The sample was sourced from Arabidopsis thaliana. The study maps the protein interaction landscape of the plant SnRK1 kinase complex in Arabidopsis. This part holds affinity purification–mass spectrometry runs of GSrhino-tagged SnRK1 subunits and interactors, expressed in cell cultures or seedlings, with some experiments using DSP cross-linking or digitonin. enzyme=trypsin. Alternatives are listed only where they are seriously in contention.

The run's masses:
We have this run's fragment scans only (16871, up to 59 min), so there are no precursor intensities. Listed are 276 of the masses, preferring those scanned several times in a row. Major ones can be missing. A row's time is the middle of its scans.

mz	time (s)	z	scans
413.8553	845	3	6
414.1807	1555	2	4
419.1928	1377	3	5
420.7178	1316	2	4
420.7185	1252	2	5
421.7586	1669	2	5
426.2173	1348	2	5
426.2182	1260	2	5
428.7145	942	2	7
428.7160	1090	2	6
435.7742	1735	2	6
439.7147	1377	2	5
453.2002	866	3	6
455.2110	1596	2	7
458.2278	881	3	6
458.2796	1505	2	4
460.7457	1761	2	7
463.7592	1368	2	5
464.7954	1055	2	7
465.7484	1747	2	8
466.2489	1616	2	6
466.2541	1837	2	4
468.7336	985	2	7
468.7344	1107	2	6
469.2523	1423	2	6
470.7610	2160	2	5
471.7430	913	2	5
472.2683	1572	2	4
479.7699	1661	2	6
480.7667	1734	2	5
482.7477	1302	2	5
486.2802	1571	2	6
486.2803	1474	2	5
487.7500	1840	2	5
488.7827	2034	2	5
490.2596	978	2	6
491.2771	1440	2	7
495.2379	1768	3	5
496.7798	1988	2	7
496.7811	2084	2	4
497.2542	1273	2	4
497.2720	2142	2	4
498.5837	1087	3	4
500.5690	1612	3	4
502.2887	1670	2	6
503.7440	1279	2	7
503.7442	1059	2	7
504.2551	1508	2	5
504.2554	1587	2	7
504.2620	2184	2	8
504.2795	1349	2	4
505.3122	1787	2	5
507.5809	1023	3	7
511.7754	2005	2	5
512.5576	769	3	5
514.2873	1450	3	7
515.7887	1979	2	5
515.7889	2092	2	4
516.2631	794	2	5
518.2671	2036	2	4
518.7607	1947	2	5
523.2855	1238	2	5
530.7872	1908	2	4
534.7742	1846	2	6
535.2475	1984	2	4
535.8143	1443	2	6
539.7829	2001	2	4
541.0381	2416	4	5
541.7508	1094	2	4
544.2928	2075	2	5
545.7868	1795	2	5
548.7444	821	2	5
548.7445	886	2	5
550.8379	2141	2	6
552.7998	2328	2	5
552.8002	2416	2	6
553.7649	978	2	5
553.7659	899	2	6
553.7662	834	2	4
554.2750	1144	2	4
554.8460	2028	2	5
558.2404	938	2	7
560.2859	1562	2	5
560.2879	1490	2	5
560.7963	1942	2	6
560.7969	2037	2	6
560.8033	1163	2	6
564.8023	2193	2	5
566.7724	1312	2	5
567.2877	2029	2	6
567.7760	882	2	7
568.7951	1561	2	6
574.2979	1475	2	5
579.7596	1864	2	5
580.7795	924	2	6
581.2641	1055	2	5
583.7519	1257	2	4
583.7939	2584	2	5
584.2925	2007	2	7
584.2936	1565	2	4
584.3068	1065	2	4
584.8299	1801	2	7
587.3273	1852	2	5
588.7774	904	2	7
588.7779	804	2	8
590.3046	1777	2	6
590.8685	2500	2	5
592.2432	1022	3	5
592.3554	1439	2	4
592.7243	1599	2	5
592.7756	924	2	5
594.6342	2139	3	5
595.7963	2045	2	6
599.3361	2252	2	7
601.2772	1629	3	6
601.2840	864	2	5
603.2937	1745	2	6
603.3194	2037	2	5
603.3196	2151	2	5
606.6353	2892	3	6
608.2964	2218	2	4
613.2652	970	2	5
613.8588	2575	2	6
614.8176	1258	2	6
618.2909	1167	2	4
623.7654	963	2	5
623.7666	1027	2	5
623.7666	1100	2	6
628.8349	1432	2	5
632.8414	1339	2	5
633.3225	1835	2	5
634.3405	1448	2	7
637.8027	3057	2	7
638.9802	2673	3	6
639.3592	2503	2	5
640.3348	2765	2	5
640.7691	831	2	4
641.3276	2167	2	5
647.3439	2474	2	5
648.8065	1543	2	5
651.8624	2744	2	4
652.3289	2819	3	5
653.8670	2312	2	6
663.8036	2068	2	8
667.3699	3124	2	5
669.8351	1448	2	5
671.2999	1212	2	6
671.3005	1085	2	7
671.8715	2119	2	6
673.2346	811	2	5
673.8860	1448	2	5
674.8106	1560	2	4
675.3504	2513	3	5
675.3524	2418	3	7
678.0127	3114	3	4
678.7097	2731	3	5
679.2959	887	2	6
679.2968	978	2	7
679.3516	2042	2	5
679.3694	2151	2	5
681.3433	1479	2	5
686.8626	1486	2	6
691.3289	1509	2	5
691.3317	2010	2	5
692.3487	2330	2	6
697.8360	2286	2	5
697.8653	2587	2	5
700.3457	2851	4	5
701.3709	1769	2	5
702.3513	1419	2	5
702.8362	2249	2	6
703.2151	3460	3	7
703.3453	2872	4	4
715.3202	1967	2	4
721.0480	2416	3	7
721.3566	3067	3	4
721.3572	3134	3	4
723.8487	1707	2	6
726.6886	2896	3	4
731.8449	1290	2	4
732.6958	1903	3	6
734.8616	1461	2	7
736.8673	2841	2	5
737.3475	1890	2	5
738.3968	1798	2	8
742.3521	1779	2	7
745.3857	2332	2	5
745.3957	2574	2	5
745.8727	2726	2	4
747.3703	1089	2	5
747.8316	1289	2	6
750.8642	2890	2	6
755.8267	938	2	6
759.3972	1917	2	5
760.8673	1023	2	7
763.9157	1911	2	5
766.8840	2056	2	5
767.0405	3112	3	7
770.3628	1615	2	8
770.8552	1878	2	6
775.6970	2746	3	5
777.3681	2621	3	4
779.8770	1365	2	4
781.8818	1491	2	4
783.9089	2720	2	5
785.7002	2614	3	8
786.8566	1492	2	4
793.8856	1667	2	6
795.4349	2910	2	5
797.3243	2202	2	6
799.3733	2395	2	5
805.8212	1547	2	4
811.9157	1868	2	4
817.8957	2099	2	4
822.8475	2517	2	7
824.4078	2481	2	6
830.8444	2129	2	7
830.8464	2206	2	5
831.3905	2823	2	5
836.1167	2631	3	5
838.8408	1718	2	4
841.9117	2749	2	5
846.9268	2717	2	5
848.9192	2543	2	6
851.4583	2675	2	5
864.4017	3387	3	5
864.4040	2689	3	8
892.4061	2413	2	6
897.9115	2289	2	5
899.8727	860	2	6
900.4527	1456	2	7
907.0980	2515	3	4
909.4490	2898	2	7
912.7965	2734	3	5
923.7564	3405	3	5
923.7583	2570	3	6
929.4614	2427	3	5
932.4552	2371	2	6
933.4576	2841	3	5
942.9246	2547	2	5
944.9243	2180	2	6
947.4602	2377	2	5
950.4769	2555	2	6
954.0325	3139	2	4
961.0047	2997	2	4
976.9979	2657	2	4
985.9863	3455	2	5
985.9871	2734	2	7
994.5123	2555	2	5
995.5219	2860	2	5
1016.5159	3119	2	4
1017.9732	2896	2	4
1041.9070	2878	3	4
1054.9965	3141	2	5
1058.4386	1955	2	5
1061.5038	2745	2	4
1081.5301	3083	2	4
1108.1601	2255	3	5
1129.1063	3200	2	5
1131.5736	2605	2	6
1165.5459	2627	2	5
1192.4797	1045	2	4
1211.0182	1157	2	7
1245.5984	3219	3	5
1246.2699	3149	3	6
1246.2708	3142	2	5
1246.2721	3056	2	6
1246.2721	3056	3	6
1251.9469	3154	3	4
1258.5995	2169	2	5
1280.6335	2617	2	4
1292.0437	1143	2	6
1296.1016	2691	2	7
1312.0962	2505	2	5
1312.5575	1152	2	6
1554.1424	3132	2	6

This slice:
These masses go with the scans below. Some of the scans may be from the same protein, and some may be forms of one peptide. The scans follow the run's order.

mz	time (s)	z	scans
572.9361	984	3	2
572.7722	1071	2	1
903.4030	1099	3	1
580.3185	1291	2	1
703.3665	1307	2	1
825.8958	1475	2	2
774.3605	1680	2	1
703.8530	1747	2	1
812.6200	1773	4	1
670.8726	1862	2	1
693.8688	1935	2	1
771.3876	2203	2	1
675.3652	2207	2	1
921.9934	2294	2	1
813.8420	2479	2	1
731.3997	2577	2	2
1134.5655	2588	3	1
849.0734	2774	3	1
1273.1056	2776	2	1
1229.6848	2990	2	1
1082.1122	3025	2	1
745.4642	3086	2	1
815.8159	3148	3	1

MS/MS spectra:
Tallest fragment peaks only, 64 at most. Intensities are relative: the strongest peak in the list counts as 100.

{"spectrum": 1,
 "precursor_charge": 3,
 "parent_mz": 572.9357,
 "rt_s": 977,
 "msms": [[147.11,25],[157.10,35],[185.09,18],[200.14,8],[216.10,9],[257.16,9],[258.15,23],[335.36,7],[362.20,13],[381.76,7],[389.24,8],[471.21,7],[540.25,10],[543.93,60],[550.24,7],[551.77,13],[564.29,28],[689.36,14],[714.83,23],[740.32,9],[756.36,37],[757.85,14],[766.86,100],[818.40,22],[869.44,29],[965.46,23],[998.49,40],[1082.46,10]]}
Matched peaks:
147.11	y1
157.10	a2
185.09	b2
216.10	SQ internal
257.16	y2-H2O
258.15	y2-NH3
362.20	y3
543.93	y15³⁺
550.24	b10²⁺
551.77	y10²⁺
689.36	y7
714.83	y13-NH3²⁺
757.85	y14-H2O²⁺
766.86	y14²⁺
818.40	y8
965.46	y9
1082.46	b10-NH3
Hits:
* SPSQNTHFEANAASQK 0.99

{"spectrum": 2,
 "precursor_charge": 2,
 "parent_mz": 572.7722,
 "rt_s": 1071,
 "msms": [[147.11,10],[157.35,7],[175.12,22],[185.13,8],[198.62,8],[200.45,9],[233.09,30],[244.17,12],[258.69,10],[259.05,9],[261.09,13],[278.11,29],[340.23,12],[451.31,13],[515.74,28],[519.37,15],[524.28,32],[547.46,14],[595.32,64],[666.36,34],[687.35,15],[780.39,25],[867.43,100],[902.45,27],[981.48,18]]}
Matched peaks:
175.12	y1
261.09	b2-NH3
278.11	b2
524.28	y4
595.32	y5
666.36	y6
780.39	y7
867.43	y8
981.48	y9
Hits:
* YNSNAASVYR 0.99

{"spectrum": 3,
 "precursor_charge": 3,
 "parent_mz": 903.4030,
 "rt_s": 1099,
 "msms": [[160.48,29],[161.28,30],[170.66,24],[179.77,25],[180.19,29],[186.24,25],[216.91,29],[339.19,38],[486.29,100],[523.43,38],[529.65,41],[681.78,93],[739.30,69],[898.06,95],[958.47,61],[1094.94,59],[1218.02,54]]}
Matched peaks:
486.29	y4
681.78	b12²⁺
739.30	b13²⁺
958.47	y8
Hits:
* KGHDADVEHEEDDATTSEQQPIEK 0.60
* another sequence or form 0.40

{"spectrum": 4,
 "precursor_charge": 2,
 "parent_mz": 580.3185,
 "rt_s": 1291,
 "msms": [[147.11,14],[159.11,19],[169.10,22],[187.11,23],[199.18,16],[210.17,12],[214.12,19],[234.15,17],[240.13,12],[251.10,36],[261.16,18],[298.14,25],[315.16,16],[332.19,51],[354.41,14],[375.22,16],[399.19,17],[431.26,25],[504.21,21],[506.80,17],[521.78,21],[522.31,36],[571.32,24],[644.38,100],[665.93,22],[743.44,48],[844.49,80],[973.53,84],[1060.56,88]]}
Matched peaks:
147.11	y1
159.11	a2
169.10	b2-H2O
187.11	b2
214.12	VN internal
261.16	y2
298.14	b3-H2O
315.16	y3-NH3
332.19	y3
399.19	b4-H2O
431.26	y4
521.78	y10-H2O²⁺
644.38	y6
743.44	y7
844.49	y8
973.53	y9
1060.56	y10
Hits:
* VSETVNVVANK 0.99

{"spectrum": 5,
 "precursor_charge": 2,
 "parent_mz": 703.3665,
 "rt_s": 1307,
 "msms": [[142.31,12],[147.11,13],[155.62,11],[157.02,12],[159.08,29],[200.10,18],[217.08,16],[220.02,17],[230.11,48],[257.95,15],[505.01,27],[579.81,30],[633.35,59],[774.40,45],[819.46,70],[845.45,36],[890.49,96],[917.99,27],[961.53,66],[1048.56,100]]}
Matched peaks:
147.11	y1
159.08	b2
200.10	AQ internal
230.11	b3
579.81	y12-H2O²⁺
633.35	y6
819.46	y8
890.49	y9
961.53	y10
1048.56	y11
Hits:
* SAAQSAASVVQTGTK 0.99

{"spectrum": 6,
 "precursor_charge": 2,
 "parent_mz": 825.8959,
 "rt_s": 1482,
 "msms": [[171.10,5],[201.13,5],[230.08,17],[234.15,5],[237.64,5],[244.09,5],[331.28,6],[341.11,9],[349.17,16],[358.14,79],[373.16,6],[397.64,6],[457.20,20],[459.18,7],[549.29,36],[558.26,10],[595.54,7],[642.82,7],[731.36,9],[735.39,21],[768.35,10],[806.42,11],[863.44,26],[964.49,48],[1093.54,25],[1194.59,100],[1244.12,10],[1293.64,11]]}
Matched peaks:
201.13	VT internal
230.08	b2
234.15	y2
244.09	DQ internal
341.11	b3-NH3
349.17	y3
358.14	b3
457.20	b4
549.29	y5
558.26	b5
735.39	y7
806.42	y8
863.44	y9
964.49	y10
1093.54	y11
1194.59	y12
1293.64	y13
Hits:
* NDQVTETGASVSIDSK 0.99

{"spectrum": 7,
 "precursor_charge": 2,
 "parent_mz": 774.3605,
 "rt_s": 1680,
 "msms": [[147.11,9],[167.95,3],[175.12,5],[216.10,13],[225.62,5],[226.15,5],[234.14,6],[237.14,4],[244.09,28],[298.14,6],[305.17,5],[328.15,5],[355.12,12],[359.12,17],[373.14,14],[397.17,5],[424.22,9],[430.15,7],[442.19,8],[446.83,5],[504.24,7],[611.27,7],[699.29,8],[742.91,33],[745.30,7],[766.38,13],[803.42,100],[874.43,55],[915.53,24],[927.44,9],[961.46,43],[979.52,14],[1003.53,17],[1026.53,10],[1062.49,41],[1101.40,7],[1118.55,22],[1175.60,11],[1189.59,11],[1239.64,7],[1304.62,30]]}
Matched peaks:
147.11	y1
216.10	a2
244.09	b2
328.15	PET internal
359.12	b3
430.15	b4
745.30	b7
803.42	y7
1003.53	y9
1118.55	y10
1189.59	y11
1304.62	y12
Hits:
* NEDADSLPETSEIK 0.90
Likely interfering peptide: SGPAEKPM[Oxidation]IVVNYK [z=2] - y3 424.22, b5 442.19, y8 979.52, b10 1026.53, b12 1239.64

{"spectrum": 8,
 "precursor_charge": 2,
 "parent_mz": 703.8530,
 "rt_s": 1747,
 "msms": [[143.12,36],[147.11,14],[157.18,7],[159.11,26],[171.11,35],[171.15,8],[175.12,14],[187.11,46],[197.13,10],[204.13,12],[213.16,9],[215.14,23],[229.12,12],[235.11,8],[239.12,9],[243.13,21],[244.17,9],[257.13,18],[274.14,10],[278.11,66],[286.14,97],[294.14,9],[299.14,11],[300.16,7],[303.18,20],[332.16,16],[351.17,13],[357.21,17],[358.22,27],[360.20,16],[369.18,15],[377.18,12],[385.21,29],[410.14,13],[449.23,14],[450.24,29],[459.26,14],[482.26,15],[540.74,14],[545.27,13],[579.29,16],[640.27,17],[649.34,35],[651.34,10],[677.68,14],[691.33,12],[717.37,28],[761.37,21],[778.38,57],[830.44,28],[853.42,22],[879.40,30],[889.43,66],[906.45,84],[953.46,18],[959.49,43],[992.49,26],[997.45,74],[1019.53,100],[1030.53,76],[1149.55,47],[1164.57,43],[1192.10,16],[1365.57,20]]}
Matched peaks:
175.12	y1
278.11	b2
303.18	y2
360.20	y3
377.18	b3
717.37	y6
830.44	y7
959.49	y8
1030.53	y9
Hits:
* YNVAELTQQGQR 0.99

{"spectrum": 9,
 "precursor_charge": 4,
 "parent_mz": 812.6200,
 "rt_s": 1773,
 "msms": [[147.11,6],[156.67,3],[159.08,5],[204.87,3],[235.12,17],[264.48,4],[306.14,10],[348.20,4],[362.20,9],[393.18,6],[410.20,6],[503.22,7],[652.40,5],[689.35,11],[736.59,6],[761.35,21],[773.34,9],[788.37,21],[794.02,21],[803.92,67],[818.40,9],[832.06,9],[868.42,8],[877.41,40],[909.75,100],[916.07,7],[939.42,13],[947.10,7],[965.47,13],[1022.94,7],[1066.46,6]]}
Against scan 1, this peptide measures about 1530.67 Da heavier. The peaks in common include scan 1's y1, y3, y7 and y8.
Matched peaks:
147.11	y1
159.08	b2
235.12	PH internal
306.14	b3
348.20	PHL internal
362.20	y3
393.18	b4
503.22	b5-H2O
689.35	y7
794.02	y21³⁺
818.40	y8
868.42	b8
877.41	y23³⁺
909.75	y24³⁺
965.47	b9
1022.94	b18²⁺
Hits:
* TGFSQPHLPNSERS[Phospho]PSQNTHFEANAASQK 0.55
* TGFSQPHLPNSERSPS[Phospho]QNTHFEANAASQK 0.15
* TGFSQPHLPNS[Phospho]ERSPSQNTHFEANAASQK 0.15
* another sequence or form 0.15

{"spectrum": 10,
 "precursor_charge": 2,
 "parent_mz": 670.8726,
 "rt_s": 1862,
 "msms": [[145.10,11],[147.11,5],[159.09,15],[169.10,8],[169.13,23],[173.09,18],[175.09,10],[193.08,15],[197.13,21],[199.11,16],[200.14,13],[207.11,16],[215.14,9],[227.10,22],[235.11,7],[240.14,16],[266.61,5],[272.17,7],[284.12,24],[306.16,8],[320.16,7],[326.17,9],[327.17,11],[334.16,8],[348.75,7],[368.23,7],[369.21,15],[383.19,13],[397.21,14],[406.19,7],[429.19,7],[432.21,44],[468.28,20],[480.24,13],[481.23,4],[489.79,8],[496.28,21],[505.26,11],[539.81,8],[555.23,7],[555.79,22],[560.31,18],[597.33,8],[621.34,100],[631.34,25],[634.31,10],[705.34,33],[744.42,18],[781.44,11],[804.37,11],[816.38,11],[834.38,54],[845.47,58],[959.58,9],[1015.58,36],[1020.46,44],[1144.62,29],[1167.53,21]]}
Matched peaks:
169.10	PA internal
169.13	a2
193.08	y2
197.13	b2
199.11	PE-CO internal
200.14	AK internal
215.14	LT internal
227.10	PE internal
240.14	PAA internal
284.12	PEG internal
326.17	b3
327.17	PAAS internal
368.23	AKPA internal
383.19	b4
397.21	PEGL internal
432.21	y5
468.28	a5
496.28	b5
560.31	y6
597.33	b6
621.34	y13²⁺
631.34	y7
744.42	y8
781.44	b8
845.47	y9
1015.58	y11
1144.62	y12
Hits:
* VPEGLTLAKPAASS 0.99

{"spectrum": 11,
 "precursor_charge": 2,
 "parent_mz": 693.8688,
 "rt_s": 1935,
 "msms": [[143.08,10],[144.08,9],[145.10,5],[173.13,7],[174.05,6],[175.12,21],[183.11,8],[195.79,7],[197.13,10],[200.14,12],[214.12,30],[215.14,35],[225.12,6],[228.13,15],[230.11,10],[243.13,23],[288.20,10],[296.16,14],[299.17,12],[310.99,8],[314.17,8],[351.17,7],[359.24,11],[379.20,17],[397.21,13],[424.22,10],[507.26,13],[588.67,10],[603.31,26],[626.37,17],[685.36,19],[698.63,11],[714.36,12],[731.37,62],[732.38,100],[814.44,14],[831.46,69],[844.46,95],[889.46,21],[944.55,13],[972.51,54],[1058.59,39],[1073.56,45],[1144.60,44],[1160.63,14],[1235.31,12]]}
Matched peaks:
175.12	y1
215.14	a2
225.12	b2-H2O
230.11	TQ internal
243.13	b2
288.20	y2
296.16	b3-H2O
314.17	b3
359.24	y3
397.21	b4-H2O
603.31	y5
685.36	prec-NH3²⁺
731.37	y6
844.46	y7
972.51	y8
1073.56	y9
1144.60	y10
Hits:
* ELATQIQDEALR 0.99

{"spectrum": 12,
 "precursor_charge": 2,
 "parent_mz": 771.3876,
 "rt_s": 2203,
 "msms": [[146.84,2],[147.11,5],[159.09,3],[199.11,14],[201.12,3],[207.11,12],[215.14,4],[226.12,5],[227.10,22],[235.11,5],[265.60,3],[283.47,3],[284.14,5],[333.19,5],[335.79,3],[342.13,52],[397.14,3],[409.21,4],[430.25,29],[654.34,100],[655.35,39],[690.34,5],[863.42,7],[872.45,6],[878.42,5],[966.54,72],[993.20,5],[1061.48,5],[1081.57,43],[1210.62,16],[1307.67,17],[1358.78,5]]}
Matched peaks:
147.11	y1
159.09	imm(W)
199.11	PT internal
207.11	a2
215.14	TL internal
226.12	PQ internal
227.10	PE internal
235.11	b2
284.14	PW internal
333.19	y2
342.13	PED internal
430.25	y3
654.34	y11²⁺
655.35	y5
966.54	y8
1081.57	y9
1210.62	y10
1307.67	y11
Hits:
* YAPEDPTLPQPWK 0.99

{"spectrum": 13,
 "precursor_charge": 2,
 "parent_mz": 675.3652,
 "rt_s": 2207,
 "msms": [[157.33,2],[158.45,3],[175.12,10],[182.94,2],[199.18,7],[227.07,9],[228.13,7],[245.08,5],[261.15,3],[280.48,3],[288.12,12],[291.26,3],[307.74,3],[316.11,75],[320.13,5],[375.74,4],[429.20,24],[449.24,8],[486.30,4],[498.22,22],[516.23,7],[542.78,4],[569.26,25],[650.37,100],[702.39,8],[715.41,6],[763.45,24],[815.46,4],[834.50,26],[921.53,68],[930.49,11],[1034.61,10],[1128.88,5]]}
Matched peaks:
175.12	y1
227.07	b2-H2O
245.08	b2
288.12	a3
316.11	b3
429.20	b4
498.22	b5-H2O
516.23	b5
569.26	b6-H2O
650.37	y6
763.45	y7
834.50	y8
921.53	y9
1034.61	y10
Hits:
* [Acetyl]-SDALSAIPAAVHR 0.99

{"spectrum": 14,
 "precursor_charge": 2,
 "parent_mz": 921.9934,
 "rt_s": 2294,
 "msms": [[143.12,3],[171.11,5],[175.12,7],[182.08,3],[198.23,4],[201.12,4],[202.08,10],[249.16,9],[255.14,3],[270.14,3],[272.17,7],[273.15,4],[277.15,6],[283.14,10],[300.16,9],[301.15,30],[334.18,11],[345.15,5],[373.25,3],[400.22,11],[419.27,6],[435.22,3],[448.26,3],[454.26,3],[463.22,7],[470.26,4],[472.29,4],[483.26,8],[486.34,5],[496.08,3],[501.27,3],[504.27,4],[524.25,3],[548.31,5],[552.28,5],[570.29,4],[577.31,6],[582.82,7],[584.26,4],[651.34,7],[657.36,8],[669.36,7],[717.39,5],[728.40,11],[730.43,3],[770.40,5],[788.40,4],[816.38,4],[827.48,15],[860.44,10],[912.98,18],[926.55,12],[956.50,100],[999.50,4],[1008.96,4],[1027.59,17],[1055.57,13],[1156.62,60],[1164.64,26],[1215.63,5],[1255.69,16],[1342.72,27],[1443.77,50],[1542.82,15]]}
Matched peaks:
175.12	y1
201.12	VT internal
202.08	b2
273.15	a3
283.14	b3-H2O
301.15	b3
373.25	y3
400.22	b4
483.26	b5-H2O
486.34	y4
501.27	b5
570.29	b6-H2O
669.36	b7-H2O
770.40	b8-H2O
912.98	prec-H2O²⁺
956.50	y8
1055.57	y9
1156.62	y10
1255.69	y11
1342.72	y12
1443.77	y13
1542.82	y14
Hits:
* NSVVTSVTVPEEDIVVR 0.99

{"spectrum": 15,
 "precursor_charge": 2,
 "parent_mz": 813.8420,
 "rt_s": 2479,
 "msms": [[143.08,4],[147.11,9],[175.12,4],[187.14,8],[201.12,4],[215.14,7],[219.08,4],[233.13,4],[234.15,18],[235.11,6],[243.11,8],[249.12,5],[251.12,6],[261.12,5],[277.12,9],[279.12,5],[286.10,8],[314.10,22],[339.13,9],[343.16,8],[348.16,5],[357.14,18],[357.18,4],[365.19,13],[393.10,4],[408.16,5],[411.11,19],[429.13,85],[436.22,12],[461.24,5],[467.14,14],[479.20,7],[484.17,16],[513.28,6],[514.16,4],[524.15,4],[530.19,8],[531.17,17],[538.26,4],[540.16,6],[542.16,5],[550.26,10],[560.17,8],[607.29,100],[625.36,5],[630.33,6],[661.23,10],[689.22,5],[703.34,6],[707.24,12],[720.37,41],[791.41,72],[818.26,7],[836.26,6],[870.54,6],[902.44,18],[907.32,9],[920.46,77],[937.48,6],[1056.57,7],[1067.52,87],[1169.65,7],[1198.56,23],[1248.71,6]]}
Matched peaks: nothing assigned
Hits: no peptide assigned

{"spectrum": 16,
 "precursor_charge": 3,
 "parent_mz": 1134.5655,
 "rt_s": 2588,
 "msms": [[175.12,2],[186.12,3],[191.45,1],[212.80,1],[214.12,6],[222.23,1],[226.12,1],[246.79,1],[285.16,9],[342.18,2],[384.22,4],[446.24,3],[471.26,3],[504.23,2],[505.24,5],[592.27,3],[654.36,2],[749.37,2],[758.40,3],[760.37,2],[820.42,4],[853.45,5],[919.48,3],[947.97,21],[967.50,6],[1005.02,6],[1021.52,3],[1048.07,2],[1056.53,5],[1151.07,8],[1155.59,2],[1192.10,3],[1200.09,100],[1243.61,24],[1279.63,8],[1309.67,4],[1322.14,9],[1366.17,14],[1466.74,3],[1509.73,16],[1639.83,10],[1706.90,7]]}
Matched peaks:
175.12	y1
186.12	a2
214.12	b2
285.16	b3
342.18	PPF internal
384.22	b4
471.26	b5
505.24	PPFY internal
592.27	PFYPS internal
749.37	y6
758.40	b8
820.42	y15²⁺
919.48	y8
947.97	y18²⁺
1056.53	y9
1155.59	y10
1200.09	y22²⁺
1243.61	y23²⁺
1366.17	y26²⁺
1509.73	y29²⁺
1639.83	y15
Hits:
* NVAVSSLSSASPPFYPSAPSSNVVHGIQVSMER 0.90

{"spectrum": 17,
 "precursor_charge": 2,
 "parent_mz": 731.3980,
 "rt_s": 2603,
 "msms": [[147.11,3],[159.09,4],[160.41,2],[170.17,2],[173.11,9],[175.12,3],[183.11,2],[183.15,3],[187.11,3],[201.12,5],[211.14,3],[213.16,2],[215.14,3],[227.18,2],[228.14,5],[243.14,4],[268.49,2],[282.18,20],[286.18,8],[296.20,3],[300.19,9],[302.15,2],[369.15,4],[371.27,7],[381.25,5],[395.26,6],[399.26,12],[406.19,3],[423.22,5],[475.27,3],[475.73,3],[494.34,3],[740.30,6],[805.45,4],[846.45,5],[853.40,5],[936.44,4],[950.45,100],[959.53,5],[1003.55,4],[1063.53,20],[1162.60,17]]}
Matched peaks:
147.11	y1
183.11	b2-H2O
183.15	LP-CO internal
187.11	SV internal
201.12	b2
211.14	LP internal
213.16	VL internal
282.18	b3-H2O
286.18	SVV internal
300.19	b3
371.27	a4
381.25	b4-H2O
399.26	b4
406.19	y3-NH3
423.22	y3
475.73	y8²⁺
494.34	b5-H2O
740.30	y6
853.40	y7
950.45	y8
1063.53	y9
1162.60	y10
Hits:
* LSVVLPISDDFEK 0.99

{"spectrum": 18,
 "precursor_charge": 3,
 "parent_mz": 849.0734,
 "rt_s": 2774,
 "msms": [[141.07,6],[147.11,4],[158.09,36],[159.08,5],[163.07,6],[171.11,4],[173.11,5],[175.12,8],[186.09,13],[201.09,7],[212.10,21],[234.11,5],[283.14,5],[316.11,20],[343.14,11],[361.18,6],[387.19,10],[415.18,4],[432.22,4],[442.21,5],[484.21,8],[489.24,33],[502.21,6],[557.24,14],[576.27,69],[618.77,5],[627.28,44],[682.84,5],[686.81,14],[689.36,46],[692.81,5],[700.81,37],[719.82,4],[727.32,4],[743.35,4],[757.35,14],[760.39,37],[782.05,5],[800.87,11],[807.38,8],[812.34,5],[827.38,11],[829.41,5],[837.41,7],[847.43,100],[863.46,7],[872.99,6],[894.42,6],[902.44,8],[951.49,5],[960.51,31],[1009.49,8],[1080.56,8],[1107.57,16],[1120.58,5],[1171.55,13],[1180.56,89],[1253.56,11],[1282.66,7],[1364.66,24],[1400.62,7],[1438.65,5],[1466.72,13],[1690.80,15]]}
Matched peaks:
141.07	SA-H2O internal
158.09	a2
159.08	SA internal
175.12	y1
186.09	b2
212.10	PN internal
283.14	b3
343.14	PNM internal
361.18	y3
432.22	y4
442.21	PNMV internal
489.24	y5
557.24	PNMVD internal
576.27	y6
689.36	y7
719.82	b13²⁺
743.35	y8-NH3
760.39	y8
829.41	y9-H2O
837.41	b8-H2O
847.43	y9
902.44	y17²⁺
960.51	y10
1009.49	y19²⁺
1107.57	y11
1171.55	y22-H2O²⁺
1180.56	b11
1438.65	b13
1466.72	y14
1690.80	y16
Hits:
* NAPNMVDIHSTEEFLSALSGAGER 0.99

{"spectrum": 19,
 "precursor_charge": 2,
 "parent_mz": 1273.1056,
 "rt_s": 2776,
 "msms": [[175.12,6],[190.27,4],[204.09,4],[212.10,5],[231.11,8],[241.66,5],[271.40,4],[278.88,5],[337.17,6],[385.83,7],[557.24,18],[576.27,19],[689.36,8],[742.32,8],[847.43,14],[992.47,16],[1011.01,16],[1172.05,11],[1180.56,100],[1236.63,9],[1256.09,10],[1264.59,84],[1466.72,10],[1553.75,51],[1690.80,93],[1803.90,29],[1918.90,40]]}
The same neutral mass as scan 18, at another charge and at about the same time. Recurring here: that scan's b11, y1, y6, y7, y9, y14 and y16.
Matched peaks:
175.12	y1
212.10	PN internal
576.27	y6
689.36	y7
742.32	b7
847.43	y9
992.47	b9
1172.05	y22-NH3²⁺
1180.56	b11
1236.63	y12
1264.59	prec-NH3²⁺
1466.72	y14
1553.75	y15
1690.80	y16
1803.90	y17
1918.90	y18
Hits:
* NAPNMVDIHSTEEFLSALSGAGER 0.90

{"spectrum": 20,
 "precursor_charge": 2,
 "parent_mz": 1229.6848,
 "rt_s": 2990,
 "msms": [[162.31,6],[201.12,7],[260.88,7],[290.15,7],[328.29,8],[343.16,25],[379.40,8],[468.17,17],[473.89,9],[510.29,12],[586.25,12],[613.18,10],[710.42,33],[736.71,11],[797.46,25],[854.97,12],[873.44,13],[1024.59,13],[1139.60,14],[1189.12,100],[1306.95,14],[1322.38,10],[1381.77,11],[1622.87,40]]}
Matched peaks:
201.12	a2
343.16	b3
710.42	y6
797.46	y7
1024.59	y9
1139.60	y10
1622.87	y15
Hits:
* EVNIPIAVLGAEIDQVSPPELVR 0.45
* EVNLPIAVLGAEIDQVSPPELVR 0.45

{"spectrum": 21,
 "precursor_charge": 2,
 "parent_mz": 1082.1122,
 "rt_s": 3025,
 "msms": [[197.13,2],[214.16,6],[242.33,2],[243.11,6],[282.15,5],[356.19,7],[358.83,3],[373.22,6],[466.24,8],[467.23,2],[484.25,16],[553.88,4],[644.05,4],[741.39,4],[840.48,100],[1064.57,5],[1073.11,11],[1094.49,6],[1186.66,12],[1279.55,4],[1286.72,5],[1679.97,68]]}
Matched peaks: nothing assigned
Hits: none found

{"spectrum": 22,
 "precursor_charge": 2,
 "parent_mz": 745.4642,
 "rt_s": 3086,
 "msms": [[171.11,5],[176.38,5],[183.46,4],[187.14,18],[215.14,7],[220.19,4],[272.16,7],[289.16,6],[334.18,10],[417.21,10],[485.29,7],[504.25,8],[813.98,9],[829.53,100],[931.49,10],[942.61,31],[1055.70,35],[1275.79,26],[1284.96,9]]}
Matched peaks:
171.11	LG internal
187.14	a2
215.14	b2
272.16	b3
334.18	LGY internal
417.21	b4-H2O
829.53	y7
942.61	y8
1055.70	y9
1275.79	y11
Hits:
* TLGYLIPAFILLR 0.90

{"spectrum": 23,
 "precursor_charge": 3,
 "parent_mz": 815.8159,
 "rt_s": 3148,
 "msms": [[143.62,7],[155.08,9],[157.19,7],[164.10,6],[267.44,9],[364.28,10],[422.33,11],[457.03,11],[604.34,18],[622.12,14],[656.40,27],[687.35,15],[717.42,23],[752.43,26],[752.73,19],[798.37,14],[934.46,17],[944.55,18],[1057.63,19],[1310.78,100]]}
Matched peaks:
155.08	PG internal
604.34	y6
717.42	y7
752.43	b7
944.55	y9
1057.63	y10
1310.78	y13
Hits:
* SHTLSLLVANVPGVLNLITGAISR 0.90

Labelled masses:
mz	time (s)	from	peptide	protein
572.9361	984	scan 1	SPSQNTHFEANAASQK	RH40
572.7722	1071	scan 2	YNSNAASVYR	AGD6 (or a close relative)
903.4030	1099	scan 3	KGHDADVEHEEDDATTSEQQPIEK (uncertain)	LARP6B, if the peptide is right
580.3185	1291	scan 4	VSETVNVVANK	AGD6
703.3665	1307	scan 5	SAAQSAASVVQTGTK	AGD6
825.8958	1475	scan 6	NDQVTETGASVSIDSK	LARP6B
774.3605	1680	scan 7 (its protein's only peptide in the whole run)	NEDADSLPETSEIK	Transducin family protein / WD-40 repeat family protein (A0A5S9XQU8) (rests on one peptide)
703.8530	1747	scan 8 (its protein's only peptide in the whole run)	YNVAELTQQGQR	ATOBGM (rests on one peptide)
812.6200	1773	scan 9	TGFSQPHLPNSERS[Phospho]PSQNTHFEANAASQK (site uncertain)	RH40
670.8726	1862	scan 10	VPEGLTLAKPAASS	ACHT2 (A0A178USJ2)
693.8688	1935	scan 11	ELATQIQDEALR	RH40
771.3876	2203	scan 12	YAPEDPTLPQPWK	RH40
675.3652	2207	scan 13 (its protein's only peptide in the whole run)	[Acetyl]-SDALSAIPAAVHR	VAC14 (rests on one peptide)
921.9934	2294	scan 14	NSVVTSVTVPEEDIVVR	T30E16.16 (Q9LQ56)
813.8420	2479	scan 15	not assigned	-
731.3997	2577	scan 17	LSVVLPISDDFEK	T30E16.16 (Q9LQ56)
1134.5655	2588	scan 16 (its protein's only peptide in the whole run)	NVAVSSLSSASPPFYPSAPSSNVVHGIQVSMER	Btz domain-containing protein (A0A5S9UHV7) (rests on one peptide)
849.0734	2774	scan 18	NAPNMVDIHSTEEFLSALSGAGER	ACHT2 (A0A178USJ2)
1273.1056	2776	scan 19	NAPNMVDIHSTEEFLSALSGAGER	ACHT2 (A0A178USJ2)
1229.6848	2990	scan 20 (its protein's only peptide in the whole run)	EVNIPIAVLGAEIDQVSPPELVR (I or L uncertain)	Dienelactone hydrolase domain-containing protein (A0A178VJ10) (rests on one peptide)
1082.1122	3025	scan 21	not assigned	-
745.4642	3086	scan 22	TLGYLIPAFILLR	RH40
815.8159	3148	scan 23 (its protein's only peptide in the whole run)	SHTLSLLVANVPGVLNLITGAISR	AHASS2 (rests on one peptide)

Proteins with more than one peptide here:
- Scans 1, 9, 11, 12 and 22: 5 peptides of DEAD-box ATP-dependent RNA helicase 40 (RH40, Q9SQV1). These scans cover residues 15-27, 235-263, 486-498 and 518-529 of its 1088 residues.
- Scans 2, 4 and 5: 3 peptides of Probable ADP-ribosylation factor GTPase-activating protein AGD6 (AGD6, Q9M354). These scans cover residues 99-108, 267-281 and 296-306 of its 459 residues. 1 of the peptides could also come from a close relative.
- Scans 10, 18 and 19: 2 peptides of ACHT2 (AXX17_At4g34050, A0A178USJ2). These scans cover residues 101-124 and 222-235 of its 235 residues.
- Scans 14 and 17: 2 peptides of T30E16.16 (Q9LQ56). These scans cover residues 58-74 and 148-160 of its 383 residues.